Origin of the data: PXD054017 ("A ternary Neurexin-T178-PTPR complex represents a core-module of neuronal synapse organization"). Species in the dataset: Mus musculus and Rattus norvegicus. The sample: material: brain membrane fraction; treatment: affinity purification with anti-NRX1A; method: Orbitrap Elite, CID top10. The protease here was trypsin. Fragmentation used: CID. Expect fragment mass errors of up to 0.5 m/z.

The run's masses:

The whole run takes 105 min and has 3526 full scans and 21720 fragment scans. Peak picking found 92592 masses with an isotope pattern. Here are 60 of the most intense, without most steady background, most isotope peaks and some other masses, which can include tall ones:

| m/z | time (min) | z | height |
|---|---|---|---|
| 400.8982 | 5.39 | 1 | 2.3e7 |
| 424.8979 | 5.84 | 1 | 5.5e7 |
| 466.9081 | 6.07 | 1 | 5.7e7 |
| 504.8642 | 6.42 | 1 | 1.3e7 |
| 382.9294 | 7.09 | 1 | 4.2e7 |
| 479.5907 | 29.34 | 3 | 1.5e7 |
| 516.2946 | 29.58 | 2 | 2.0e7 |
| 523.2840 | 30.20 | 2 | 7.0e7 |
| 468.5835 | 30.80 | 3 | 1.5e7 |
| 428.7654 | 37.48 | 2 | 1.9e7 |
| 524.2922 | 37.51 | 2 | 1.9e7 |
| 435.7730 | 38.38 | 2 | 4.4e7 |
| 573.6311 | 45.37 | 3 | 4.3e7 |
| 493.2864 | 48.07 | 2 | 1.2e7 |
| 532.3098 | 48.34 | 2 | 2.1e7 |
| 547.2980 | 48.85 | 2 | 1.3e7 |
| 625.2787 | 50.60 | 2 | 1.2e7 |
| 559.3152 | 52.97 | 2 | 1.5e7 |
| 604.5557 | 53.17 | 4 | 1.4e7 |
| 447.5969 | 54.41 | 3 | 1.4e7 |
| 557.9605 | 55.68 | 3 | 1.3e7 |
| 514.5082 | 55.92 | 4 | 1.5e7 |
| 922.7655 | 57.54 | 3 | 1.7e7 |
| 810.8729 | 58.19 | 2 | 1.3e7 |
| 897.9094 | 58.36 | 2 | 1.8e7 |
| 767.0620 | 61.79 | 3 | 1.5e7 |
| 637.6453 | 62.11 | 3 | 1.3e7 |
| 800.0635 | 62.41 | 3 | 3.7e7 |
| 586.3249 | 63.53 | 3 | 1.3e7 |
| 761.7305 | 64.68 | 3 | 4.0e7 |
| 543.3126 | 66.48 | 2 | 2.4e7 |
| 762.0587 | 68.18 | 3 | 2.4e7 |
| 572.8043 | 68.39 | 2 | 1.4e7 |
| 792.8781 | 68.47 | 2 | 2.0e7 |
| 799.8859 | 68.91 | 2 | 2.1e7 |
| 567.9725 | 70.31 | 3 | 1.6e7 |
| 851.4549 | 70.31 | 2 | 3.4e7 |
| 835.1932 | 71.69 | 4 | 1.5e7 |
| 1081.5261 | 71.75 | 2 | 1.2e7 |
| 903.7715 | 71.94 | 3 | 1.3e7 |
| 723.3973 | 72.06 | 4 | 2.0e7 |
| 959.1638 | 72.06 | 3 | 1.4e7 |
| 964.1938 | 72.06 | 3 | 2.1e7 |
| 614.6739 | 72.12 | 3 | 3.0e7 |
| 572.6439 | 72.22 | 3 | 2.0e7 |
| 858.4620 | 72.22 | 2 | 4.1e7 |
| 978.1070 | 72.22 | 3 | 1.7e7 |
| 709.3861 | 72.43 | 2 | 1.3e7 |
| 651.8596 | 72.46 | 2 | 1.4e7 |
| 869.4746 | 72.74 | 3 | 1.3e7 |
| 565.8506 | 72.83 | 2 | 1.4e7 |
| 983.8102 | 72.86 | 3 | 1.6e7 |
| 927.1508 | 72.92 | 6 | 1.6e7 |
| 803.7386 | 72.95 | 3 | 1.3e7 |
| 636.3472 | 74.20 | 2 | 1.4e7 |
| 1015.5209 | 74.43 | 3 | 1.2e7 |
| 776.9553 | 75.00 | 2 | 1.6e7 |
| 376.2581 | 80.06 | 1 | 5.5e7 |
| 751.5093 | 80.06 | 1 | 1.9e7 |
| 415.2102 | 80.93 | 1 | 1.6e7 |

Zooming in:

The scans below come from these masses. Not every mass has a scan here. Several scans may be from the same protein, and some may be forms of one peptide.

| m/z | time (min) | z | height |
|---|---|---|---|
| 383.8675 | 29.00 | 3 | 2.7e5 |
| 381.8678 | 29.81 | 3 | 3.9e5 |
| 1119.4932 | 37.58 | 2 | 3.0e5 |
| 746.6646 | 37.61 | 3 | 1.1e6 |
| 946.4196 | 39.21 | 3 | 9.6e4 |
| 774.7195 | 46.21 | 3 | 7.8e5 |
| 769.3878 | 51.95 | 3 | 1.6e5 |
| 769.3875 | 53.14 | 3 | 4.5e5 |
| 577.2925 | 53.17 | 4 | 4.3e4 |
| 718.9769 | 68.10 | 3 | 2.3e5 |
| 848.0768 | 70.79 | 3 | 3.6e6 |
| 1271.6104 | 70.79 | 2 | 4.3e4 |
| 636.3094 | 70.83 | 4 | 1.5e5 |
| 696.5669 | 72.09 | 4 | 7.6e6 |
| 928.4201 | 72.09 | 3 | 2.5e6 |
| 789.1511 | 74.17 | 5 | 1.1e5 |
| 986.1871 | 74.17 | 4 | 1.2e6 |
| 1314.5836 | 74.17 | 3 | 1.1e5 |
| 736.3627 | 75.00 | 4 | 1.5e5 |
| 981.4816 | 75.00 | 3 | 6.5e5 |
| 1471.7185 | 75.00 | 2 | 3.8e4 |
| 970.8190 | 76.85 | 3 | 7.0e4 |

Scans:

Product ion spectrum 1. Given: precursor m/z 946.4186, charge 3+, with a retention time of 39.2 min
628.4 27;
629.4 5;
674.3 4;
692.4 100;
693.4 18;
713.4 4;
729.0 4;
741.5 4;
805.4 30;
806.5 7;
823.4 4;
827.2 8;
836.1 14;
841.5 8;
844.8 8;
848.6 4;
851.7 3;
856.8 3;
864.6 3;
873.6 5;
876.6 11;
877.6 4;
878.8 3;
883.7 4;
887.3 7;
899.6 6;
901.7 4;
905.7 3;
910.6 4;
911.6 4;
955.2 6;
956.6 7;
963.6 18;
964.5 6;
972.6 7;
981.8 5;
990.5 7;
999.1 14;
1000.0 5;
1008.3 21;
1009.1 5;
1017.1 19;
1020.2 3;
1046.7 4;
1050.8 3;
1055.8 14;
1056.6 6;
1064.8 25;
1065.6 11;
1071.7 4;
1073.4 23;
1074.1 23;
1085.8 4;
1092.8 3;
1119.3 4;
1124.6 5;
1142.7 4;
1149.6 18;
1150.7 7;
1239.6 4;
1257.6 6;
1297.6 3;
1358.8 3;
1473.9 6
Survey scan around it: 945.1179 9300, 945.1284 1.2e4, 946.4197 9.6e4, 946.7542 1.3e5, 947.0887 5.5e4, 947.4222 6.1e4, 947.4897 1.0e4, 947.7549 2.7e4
Assigned peaks: {"692.4": "y6", "805.4": "y7", "876.6": "y8", "963.6": "y9", "1149.6": "y11", "848.6": "y16(2+)", "999.1": "y19(2+)", "1297.6": "y24(2+)", "713.4": "b6", "841.5": "b7", "956.6": "b8", "1142.7": "b10", "1257.6": "b11", "844.8": "b15(2+)", "873.6": "b16(2+)", "1017.1": "b19(2+)", "1073.4": "b20(2+)", "1124.6": "b10-H2O", "1239.6": "b11-H2O", "836.1": "b15-H2O(2+) or y23-H2O(3+)", "1008.3": "b19-H2O(2+) or b19-NH3(2+)", "1064.8": "b20-H2O(2+) or b20-NH3(2+)", "693.4": "y6 isotope", "806.5": "y7 isotope", "877.6": "y8 isotope", "964.5": "y9 isotope", "1150.7": "y11 isotope"}
Call: ENAERLQDDADTDNTGESALPTM(+15.99)TAR
Confidence in the match: 0.99

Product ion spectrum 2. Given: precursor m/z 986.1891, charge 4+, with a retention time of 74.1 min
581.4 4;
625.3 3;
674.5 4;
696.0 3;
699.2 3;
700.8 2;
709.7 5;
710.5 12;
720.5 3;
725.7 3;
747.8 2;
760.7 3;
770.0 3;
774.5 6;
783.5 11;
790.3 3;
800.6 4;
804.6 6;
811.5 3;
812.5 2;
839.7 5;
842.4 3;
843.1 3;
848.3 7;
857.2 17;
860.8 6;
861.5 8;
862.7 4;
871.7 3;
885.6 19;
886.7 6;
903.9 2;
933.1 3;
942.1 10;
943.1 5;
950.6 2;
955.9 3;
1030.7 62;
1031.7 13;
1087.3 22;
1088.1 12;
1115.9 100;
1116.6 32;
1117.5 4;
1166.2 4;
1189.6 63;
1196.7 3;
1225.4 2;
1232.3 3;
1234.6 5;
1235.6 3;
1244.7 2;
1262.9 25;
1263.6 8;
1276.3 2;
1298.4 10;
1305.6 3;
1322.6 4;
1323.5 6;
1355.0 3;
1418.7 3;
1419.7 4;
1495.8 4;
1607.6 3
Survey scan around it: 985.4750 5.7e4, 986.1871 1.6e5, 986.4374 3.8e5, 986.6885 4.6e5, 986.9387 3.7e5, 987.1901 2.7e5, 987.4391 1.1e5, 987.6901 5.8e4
Assigned peaks: {"581.4": "y4", "710.5": "y5", "839.7": "y6", "1322.6": "y9", "1030.7": "y16(2+)", "1087.3": "y17(2+)", "1115.9": "y18(2+)", "1262.9": "y20(2+)", "1298.4": "y21(2+)", "1355.0": "y22(2+)", "861.5": "b7", "1234.6": "b10", "1418.7": "b12", "783.5": "b13(2+)", "857.2": "b14(2+)", "885.6": "b15(2+)", "942.1": "b16(2+)", "1305.6": "y9-NH3", "1235.6": "b10 isotope"}
Call: HEC(+57.02)ISAYDEELAFFGLIPEIIGDC(+57.02)C(+57.02)YEEYKDR
Confidence in the match: 0.90

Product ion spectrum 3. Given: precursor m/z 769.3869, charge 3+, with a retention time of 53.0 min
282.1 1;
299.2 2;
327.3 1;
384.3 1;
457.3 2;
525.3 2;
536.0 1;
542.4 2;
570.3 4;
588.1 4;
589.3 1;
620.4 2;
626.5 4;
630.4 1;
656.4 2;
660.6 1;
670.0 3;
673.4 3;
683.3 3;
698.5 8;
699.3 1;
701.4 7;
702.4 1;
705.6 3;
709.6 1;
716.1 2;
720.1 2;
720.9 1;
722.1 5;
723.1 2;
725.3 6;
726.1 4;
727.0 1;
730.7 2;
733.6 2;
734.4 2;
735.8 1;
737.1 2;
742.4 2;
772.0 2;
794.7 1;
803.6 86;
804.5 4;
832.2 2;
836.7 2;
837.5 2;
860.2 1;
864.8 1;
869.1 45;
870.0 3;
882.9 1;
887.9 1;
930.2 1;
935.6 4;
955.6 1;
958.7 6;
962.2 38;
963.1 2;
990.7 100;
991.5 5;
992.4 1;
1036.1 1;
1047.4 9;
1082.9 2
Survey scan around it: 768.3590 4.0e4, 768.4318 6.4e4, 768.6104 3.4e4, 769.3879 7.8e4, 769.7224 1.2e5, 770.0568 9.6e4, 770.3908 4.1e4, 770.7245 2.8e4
Assigned peaks: {"588.1": "y4", "626.5": "y11(2+)", "705.6": "y13(2+)", "803.6": "y15(2+)", "869.1": "y16(2+)", "962.2": "y17(2+)", "990.7": "y18(2+)", "1047.4": "y19(2+)", "698.5": "y19(3+)", "1082.9": "y20(2+)", "701.4": "b7", "683.3": "b7-H2O", "299.2": "a4", "673.4": "a7", "589.3": "y4 isotope", "702.4": "b7 isotope"}
Call: AAAIGWMPVASGPM(+15.99)PAPPRQER
Confidence in the match: 0.90

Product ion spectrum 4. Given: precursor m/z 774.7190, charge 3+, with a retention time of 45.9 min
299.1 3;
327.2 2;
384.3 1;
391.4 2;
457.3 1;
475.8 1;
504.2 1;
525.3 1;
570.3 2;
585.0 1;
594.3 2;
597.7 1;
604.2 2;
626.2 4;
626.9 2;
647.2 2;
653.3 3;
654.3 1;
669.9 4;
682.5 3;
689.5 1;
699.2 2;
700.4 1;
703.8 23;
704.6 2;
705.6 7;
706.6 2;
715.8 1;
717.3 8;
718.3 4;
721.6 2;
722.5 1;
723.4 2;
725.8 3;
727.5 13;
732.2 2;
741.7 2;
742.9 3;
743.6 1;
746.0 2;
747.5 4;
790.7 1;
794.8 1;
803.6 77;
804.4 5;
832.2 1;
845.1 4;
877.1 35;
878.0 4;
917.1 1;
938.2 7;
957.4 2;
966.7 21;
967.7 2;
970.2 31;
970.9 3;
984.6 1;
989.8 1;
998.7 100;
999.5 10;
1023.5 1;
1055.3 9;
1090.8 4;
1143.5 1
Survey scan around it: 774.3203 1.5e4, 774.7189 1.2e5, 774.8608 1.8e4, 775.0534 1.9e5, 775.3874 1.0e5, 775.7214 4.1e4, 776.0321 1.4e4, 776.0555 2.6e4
Against scan 3, the neutral mass is about 16.00 Da heavier. Recurring here: scan 3's y13(2+) and y15(2+). Shifted by that mass, divided by the ion's charge: that scan's b7 to 717.3, y16(2+) to 877.1, y17(2+) to 970.2, y18(2+) to 998.7, y19(2+) to 1055.3.
Assigned peaks: {"669.9": "y12(2+)", "705.6": "y13(2+)", "803.6": "y15(2+)", "877.1": "y16(2+)", "970.2": "y17(2+)", "647.2": "y17(3+)", "998.7": "y18(2+)", "1055.3": "y19(2+)", "703.8": "y19(3+)", "1090.8": "y20(2+)", "727.5": "y20(3+)", "717.3": "b7", "966.7": "b10-H2O", "718.3": "b7 isotope", "967.7": "b10-H2O isotope"}
Call: AAAIGWM(+15.99)PVASGPM(+15.99)PAPPRQER
Confidence in the match: 0.99

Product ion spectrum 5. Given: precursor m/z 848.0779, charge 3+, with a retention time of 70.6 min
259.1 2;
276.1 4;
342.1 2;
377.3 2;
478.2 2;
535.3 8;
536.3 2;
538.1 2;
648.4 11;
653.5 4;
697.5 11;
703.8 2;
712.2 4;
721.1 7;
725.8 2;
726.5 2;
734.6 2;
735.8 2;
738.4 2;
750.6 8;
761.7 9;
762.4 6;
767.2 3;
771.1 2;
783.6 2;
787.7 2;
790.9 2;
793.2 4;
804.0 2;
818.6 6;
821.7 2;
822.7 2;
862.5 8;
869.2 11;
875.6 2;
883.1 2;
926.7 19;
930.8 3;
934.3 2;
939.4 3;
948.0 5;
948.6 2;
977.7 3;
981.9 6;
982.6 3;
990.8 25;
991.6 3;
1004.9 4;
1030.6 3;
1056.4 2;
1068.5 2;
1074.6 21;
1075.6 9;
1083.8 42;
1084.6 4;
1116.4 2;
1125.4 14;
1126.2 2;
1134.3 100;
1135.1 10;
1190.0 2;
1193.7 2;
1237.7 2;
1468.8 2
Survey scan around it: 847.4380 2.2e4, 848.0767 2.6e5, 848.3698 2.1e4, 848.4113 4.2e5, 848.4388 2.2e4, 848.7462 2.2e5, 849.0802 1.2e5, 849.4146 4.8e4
Assigned peaks: {"535.3": "y5", "648.4": "y6", "862.5": "y8", "977.7": "y9", "1074.6": "y10", "1237.7": "y11", "697.5": "y12(2+)", "818.6": "y14(2+)", "869.2": "y15(2+)", "926.7": "y16(2+)", "990.8": "y17(2+)", "1083.8": "y18(2+)", "1134.3": "y19(2+)", "276.1": "b2", "653.5": "b10(2+)", "1468.8": "b11", "948.0": "b15(2+)", "750.6": "y19-H2O(3+)", "725.8": "b11-H2O(2+)", "761.7": "y13(2+) or y7", "1125.4": "y19-H2O(2+) or y19-NH3(2+)", "536.3": "y5 isotope", "1075.6": "y10 isotope"}
Call: FQTWQDTLERYPDTLLGSSER
Confidence in the match: 0.99

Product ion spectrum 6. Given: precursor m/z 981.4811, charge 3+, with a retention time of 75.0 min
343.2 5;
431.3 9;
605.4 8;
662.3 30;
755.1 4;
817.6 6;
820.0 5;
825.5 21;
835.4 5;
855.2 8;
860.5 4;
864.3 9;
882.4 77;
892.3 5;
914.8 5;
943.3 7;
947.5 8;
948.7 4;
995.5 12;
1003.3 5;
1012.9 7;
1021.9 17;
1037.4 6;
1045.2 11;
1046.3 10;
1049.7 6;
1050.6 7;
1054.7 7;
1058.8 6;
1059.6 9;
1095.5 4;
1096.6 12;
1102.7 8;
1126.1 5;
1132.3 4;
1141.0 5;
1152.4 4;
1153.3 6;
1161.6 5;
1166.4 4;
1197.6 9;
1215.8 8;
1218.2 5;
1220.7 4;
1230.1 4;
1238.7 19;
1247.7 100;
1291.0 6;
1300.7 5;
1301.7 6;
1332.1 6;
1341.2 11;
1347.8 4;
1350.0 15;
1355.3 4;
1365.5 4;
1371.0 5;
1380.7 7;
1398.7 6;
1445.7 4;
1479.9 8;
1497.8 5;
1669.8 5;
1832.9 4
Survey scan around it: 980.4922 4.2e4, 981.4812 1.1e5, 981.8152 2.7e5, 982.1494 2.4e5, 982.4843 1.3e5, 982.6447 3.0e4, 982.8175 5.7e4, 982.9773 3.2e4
Assigned peaks: {"343.2": "y3", "605.4": "y5", "662.3": "y6", "825.5": "y7", "882.4": "y8", "995.5": "y9", "1096.6": "y10", "1197.6": "y11", "1445.7": "y13", "1054.7": "y18(2+)", "1247.7": "y22(2+)", "1347.8": "y24(2+)", "835.4": "b8", "1497.8": "b13", "1059.6": "b19(2+)", "1300.7": "b23(2+)", "1350.0": "b24(2+)", "1238.7": "y22-H2O(2+)", "431.3": "b4-H2O", "817.6": "b8-H2O", "1380.7": "b12-H2O", "1479.9": "b13-H2O", "1021.9": "b18-H2O(2+)", "1050.6": "b19-H2O(2+)", "1132.3": "b20-H2O(2+)", "1218.2": "b22-H2O(2+)", "1341.2": "b24-H2O(2+)"}
Call: FTSIPAAFWYTIVTM(+15.99)TTLGYGDM(+15.99)VPK
Confidence in the match: 0.99

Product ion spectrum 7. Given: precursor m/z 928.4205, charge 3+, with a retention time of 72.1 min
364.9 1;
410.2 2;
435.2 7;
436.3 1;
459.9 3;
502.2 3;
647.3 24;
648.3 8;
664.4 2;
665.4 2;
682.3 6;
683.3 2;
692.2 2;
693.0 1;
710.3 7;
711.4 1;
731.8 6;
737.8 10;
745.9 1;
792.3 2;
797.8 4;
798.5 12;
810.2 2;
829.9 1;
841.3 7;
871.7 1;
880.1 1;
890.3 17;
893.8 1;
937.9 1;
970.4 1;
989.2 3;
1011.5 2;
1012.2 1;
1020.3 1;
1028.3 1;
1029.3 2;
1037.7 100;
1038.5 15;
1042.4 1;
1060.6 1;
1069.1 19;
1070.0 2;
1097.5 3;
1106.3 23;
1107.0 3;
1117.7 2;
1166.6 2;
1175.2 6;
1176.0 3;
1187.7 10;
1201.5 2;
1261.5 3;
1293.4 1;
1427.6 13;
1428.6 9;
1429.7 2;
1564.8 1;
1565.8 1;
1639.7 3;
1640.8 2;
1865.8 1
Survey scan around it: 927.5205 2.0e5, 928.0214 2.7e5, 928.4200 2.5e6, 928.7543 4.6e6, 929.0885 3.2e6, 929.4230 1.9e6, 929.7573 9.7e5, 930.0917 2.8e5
Assigned peaks: {"435.2": "y3", "647.3": "y5", "989.2": "y15(2+)", "1037.7": "y16(2+)", "1106.3": "y17(2+)", "737.8": "y17(3+)", "1187.7": "y18(2+)", "1261.5": "y19(2+)", "841.3": "y19(3+)", "890.3": "y20(3+)", "410.2": "b3", "710.3": "b5", "1011.5": "b15(2+)", "1069.1": "b16(2+)", "1175.2": "b18(2+)", "682.3": "a5", "436.3": "y3 isotope", "648.3": "y5 isotope", "711.4": "b5 isotope"}
Call: DFFYHPETQQYFFDRDPDIFR
Confidence in the match: 0.99

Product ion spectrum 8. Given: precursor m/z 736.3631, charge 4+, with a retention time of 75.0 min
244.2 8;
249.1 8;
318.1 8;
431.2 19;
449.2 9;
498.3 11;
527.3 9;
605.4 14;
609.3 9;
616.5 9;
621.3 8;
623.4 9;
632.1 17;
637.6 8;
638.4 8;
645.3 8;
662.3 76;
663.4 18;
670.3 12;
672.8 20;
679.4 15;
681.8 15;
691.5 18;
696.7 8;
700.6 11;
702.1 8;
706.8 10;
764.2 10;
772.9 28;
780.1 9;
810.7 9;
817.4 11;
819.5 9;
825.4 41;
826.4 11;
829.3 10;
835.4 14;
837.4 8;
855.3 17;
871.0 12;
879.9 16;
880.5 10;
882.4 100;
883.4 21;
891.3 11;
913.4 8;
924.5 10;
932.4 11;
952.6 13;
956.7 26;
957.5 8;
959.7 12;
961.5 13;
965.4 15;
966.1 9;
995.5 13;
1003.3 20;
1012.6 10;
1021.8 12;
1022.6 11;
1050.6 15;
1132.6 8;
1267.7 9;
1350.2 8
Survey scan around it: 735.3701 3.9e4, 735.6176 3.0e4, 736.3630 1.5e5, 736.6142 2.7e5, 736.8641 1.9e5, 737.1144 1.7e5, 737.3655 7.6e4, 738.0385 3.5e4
The same neutral mass as scan 6, in a different charge state and at about the same time. The peaks in common include that scan's b8, b24(2+), y5, y6, y7, y8 and y9.
Assigned peaks: {"244.2": "y2", "605.4": "y5", "662.3": "y6", "825.4": "y7", "882.4": "y8", "995.5": "y9", "498.3": "y9(2+)", "672.8": "y12(2+)", "772.9": "y14(2+)", "829.3": "y15(2+)", "879.9": "y16(2+)", "961.5": "y17(2+)", "249.1": "b2", "449.2": "b4", "835.4": "b8", "1350.2": "b24(2+)", "645.3": "y6-NH3", "952.6": "y17-H2O(2+)", "318.1": "b3-H2O", "431.2": "b4-H2O", "817.4": "b8-H2O", "1267.7": "b11-H2O", "1050.6": "b19-H2O(2+)", "663.4": "y6 isotope", "826.4": "y7 isotope", "883.4": "y8 isotope"}
Call: FTSIPAAFWYTIVTM(+15.99)TTLGYGDM(+15.99)VPK
Confidence in the match: 0.99

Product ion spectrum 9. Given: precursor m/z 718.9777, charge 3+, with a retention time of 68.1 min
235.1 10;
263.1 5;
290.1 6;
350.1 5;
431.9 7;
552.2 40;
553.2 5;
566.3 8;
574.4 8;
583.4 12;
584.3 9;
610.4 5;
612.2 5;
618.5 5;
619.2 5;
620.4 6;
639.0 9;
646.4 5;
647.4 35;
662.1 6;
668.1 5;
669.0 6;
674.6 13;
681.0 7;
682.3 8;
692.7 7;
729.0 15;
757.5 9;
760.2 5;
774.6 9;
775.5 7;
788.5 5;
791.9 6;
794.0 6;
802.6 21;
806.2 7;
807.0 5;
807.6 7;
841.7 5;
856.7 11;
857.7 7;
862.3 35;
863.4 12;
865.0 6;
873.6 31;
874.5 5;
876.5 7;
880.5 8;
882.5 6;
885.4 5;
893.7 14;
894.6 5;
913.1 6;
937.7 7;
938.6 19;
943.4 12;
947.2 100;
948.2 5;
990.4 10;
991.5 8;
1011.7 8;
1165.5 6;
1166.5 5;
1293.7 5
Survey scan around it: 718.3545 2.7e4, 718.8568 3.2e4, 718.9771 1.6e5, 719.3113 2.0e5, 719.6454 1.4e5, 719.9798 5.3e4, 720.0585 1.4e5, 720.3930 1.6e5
Relative to scan 7, this peptide measures about 628.33 Da lighter. Moved by the same mass, divided by the ion's charge: scan 7's y17(2+) to 791.9 (y12(2+) here), y18(2+) to 873.6 (y13(2+) here), y19(2+) to 947.2 (y14(2+) here).
Assigned peaks: {"290.1": "y2", "552.2": "y4", "350.1": "y5(2+)", "862.3": "y6", "990.4": "y7", "610.4": "y9(2+)", "791.9": "y12(2+)", "873.6": "y13(2+)", "947.2": "y14(2+)", "263.1": "b2", "1165.5": "b9", "583.4": "b9(2+)", "1293.7": "b10", "647.4": "b10(2+)", "729.0": "b11(2+)", "802.6": "b12(2+)", "235.1": "a2", "682.3": "y5-NH3 or a5", "553.2": "y4 isotope", "863.4": "y6 isotope", "991.5": "y7 isotope", "1166.5": "b9 isotope"}
Call: DFFYHPETQQYFFDRD
Confidence in the match: 0.99

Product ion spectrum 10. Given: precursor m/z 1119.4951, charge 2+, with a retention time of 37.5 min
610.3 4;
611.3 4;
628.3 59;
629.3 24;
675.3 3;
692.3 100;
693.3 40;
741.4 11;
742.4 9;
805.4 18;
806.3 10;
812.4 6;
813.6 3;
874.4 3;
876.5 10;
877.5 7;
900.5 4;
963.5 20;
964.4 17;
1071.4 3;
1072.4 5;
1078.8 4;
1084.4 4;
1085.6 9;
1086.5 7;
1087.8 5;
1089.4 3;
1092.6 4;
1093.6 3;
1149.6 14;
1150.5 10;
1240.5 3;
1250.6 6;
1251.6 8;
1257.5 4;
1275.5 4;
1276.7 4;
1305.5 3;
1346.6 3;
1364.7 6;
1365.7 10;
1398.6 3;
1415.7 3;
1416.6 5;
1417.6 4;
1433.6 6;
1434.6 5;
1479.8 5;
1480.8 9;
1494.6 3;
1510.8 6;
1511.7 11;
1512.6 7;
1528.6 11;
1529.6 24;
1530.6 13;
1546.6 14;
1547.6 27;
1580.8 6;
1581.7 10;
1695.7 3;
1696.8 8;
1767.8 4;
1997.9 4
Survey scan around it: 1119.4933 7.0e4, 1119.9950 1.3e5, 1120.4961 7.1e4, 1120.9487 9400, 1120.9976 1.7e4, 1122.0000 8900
Against scan 1, this peptide measures about 599.26 Da lighter. Shared peaks include scan 1's y6, y7, y8, y9 and y11.
Assigned peaks: {"692.3": "y6", "805.4": "y7", "876.5": "y8", "963.5": "y9", "1092.6": "y10", "1149.6": "y11", "1250.6": "y12", "1364.7": "y13", "1695.7": "y16", "874.4": "b8", "1089.4": "b10", "1275.5": "b12", "1433.6": "b14", "1546.6": "b15", "675.3": "y6-NH3", "1346.6": "y13-H2O", "741.4": "b7-H2O", "1071.4": "b10-H2O", "1072.4": "b10-NH3", "1257.5": "b12-H2O", "1415.7": "b14-H2O", "1416.6": "b14-NH3", "1528.6": "b15-H2O", "1529.6": "b15-NH3", "693.3": "y6 isotope", "806.3": "y7 isotope", "877.5": "y8 isotope", "1093.6": "y10 isotope", "1150.5": "y11 isotope", "1417.6": "b14-NH3 isotope", "1434.6": "b14 isotope", "1530.6": "b15-NH3 isotope"}
Call: LQDDADTDNTGESALPTM(+15.99)TAR
Confidence in the match: 0.99

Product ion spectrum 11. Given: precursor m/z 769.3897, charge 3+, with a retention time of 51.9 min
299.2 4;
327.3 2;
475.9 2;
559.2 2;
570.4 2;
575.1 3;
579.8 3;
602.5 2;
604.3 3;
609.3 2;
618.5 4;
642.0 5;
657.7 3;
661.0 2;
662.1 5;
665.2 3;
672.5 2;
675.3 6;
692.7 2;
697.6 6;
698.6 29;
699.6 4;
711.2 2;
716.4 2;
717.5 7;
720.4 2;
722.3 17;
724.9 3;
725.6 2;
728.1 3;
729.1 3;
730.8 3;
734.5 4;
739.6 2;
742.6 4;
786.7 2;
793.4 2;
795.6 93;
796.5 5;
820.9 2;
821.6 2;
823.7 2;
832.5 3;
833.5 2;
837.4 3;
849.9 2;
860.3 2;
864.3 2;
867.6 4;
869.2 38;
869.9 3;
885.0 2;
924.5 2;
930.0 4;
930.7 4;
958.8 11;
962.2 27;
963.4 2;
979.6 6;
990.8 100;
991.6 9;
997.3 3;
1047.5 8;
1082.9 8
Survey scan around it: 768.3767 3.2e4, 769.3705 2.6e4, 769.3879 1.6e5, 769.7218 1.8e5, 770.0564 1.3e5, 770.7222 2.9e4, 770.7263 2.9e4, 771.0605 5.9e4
The same precursor as scan 3. A modification may sit on another residue here, which would move the fragments between the two sites. Shared peaks include scan 3's y16(2+), y17(2+), y18(2+) and y19(3+).
Assigned peaks: {"618.5": "y11(2+)", "662.1": "y12(2+)", "697.6": "y13(2+)", "795.6": "y15(2+)", "869.2": "y16(2+)", "962.2": "y17(2+)", "990.8": "y18(2+)", "698.6": "y19(3+)", "722.3": "y20(3+)", "717.5": "b7"}
Call: AAAIGWM(+15.99)PVASGPMPAPPRQER
Confidence in the match: 0.90

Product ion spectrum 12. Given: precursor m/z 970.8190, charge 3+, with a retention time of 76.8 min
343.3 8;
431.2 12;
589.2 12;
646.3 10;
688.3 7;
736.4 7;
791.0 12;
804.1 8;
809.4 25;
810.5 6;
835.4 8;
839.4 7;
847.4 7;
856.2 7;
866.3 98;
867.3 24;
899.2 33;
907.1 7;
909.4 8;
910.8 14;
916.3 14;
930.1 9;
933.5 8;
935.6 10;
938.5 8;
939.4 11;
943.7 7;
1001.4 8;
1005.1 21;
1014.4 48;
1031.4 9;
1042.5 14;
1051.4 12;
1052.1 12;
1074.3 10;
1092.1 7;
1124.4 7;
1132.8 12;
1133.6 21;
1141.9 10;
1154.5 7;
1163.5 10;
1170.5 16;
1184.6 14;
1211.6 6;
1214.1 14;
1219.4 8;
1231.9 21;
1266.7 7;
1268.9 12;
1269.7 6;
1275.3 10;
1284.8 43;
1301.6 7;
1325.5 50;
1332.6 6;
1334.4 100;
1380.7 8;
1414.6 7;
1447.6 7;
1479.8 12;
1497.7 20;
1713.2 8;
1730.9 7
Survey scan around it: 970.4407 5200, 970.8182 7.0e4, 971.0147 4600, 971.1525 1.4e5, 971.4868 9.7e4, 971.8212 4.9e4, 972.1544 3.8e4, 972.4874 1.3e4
Against scan 6, this peptide measures about 31.99 Da lighter. Recurring here: scan 6's b8, b13 and y3. Shifted by that mass, divided by the ion's charge: that scan's b23(2+) to 1284.8, b24(2+) to 1334.4, y22(2+) to 1231.9.
Assigned peaks: {"343.3": "y3", "589.2": "y5", "646.3": "y6", "809.4": "y7", "866.3": "y8", "1231.9": "y22(2+)", "688.3": "b7", "835.4": "b8", "1184.6": "b10", "1497.7": "b13", "916.3": "b16(2+)", "1051.4": "b19(2+)", "1219.4": "b22(2+)", "1284.8": "b23(2+)", "1334.4": "b24(2+)", "1163.5": "y11-H2O", "431.2": "b4-H2O", "1380.7": "b12-H2O", "791.0": "b14-H2O(2+)", "907.1": "b16-H2O(2+)", "1014.4": "b18-H2O(2+)", "1042.5": "b19-H2O(2+)", "1325.5": "b24-H2O(2+)", "810.5": "y7 isotope", "867.3": "y8 isotope"}
Call: FTSIPAAFWYTIVTMTTLGYGDMVPK
Confidence in the match: 0.90

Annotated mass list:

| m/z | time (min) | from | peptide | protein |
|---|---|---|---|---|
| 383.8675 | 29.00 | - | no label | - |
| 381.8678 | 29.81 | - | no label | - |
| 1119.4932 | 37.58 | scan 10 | LQDDADTDNTGESALPTM(+15.99)TAR | Kcnd2 |
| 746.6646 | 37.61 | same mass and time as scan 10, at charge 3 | LQDDADTDNTGESALPTM(+15.99)TAR | Kcnd2 |
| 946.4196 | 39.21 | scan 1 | ENAERLQDDADTDNTGESALPTM(+15.99)TAR | Kcnd2 |
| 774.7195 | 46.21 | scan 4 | AAAIGWM(+15.99)PVASGPM(+15.99)PAPPRQER | Kcnd2 |
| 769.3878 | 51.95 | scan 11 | AAAIGWM(+15.99)PVASGPMPAPPRQER | Kcnd2 |
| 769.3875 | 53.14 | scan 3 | AAAIGWMPVASGPM(+15.99)PAPPRQER | Kcnd2 |
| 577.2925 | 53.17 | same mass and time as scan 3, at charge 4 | AAAIGWMPVASGPM(+15.99)PAPPRQER | Kcnd2 |
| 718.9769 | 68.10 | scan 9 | DFFYHPETQQYFFDRD | Kcnd2 |
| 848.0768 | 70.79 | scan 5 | FQTWQDTLERYPDTLLGSSER | Kcnd2 |
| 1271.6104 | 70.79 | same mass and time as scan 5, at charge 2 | FQTWQDTLERYPDTLLGSSER | Kcnd2 |
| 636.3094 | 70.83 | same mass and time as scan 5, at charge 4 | FQTWQDTLERYPDTLLGSSER | Kcnd2 |
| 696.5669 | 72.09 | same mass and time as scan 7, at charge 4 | DFFYHPETQQYFFDRDPDIFR | Kcnd2 |
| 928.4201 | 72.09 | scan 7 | DFFYHPETQQYFFDRDPDIFR | Kcnd2 |
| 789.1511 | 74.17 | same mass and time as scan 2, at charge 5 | HEC(+57.02)ISAYDEELAFFGLIPEIIGDC(+57.02)C(+57.02)YEEYKDR | Kcnd2 |
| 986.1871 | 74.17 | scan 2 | HEC(+57.02)ISAYDEELAFFGLIPEIIGDC(+57.02)C(+57.02)YEEYKDR | Kcnd2 |
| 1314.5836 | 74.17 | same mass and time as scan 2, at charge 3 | HEC(+57.02)ISAYDEELAFFGLIPEIIGDC(+57.02)C(+57.02)YEEYKDR | Kcnd2 |
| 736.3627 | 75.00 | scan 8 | FTSIPAAFWYTIVTM(+15.99)TTLGYGDM(+15.99)VPK | Kcnd2 |
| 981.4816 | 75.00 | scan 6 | FTSIPAAFWYTIVTM(+15.99)TTLGYGDM(+15.99)VPK | Kcnd2 |
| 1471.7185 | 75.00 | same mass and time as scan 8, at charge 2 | FTSIPAAFWYTIVTM(+15.99)TTLGYGDM(+15.99)VPK | Kcnd2 |
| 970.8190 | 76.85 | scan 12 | FTSIPAAFWYTIVTMTTLGYGDMVPK | Kcnd2 |

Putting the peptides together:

- Scans 1, 2, 3, 4, 5, 6, 7, 8, 9, 10, 11 and 12: 8 peptides of A-type voltage-gated potassium channel KCND2 (Kcnd2, Q9Z0V2). These scans cover residues 14-35, 52-93, 109-140, 143-168 and 354-379 of its 630 residues.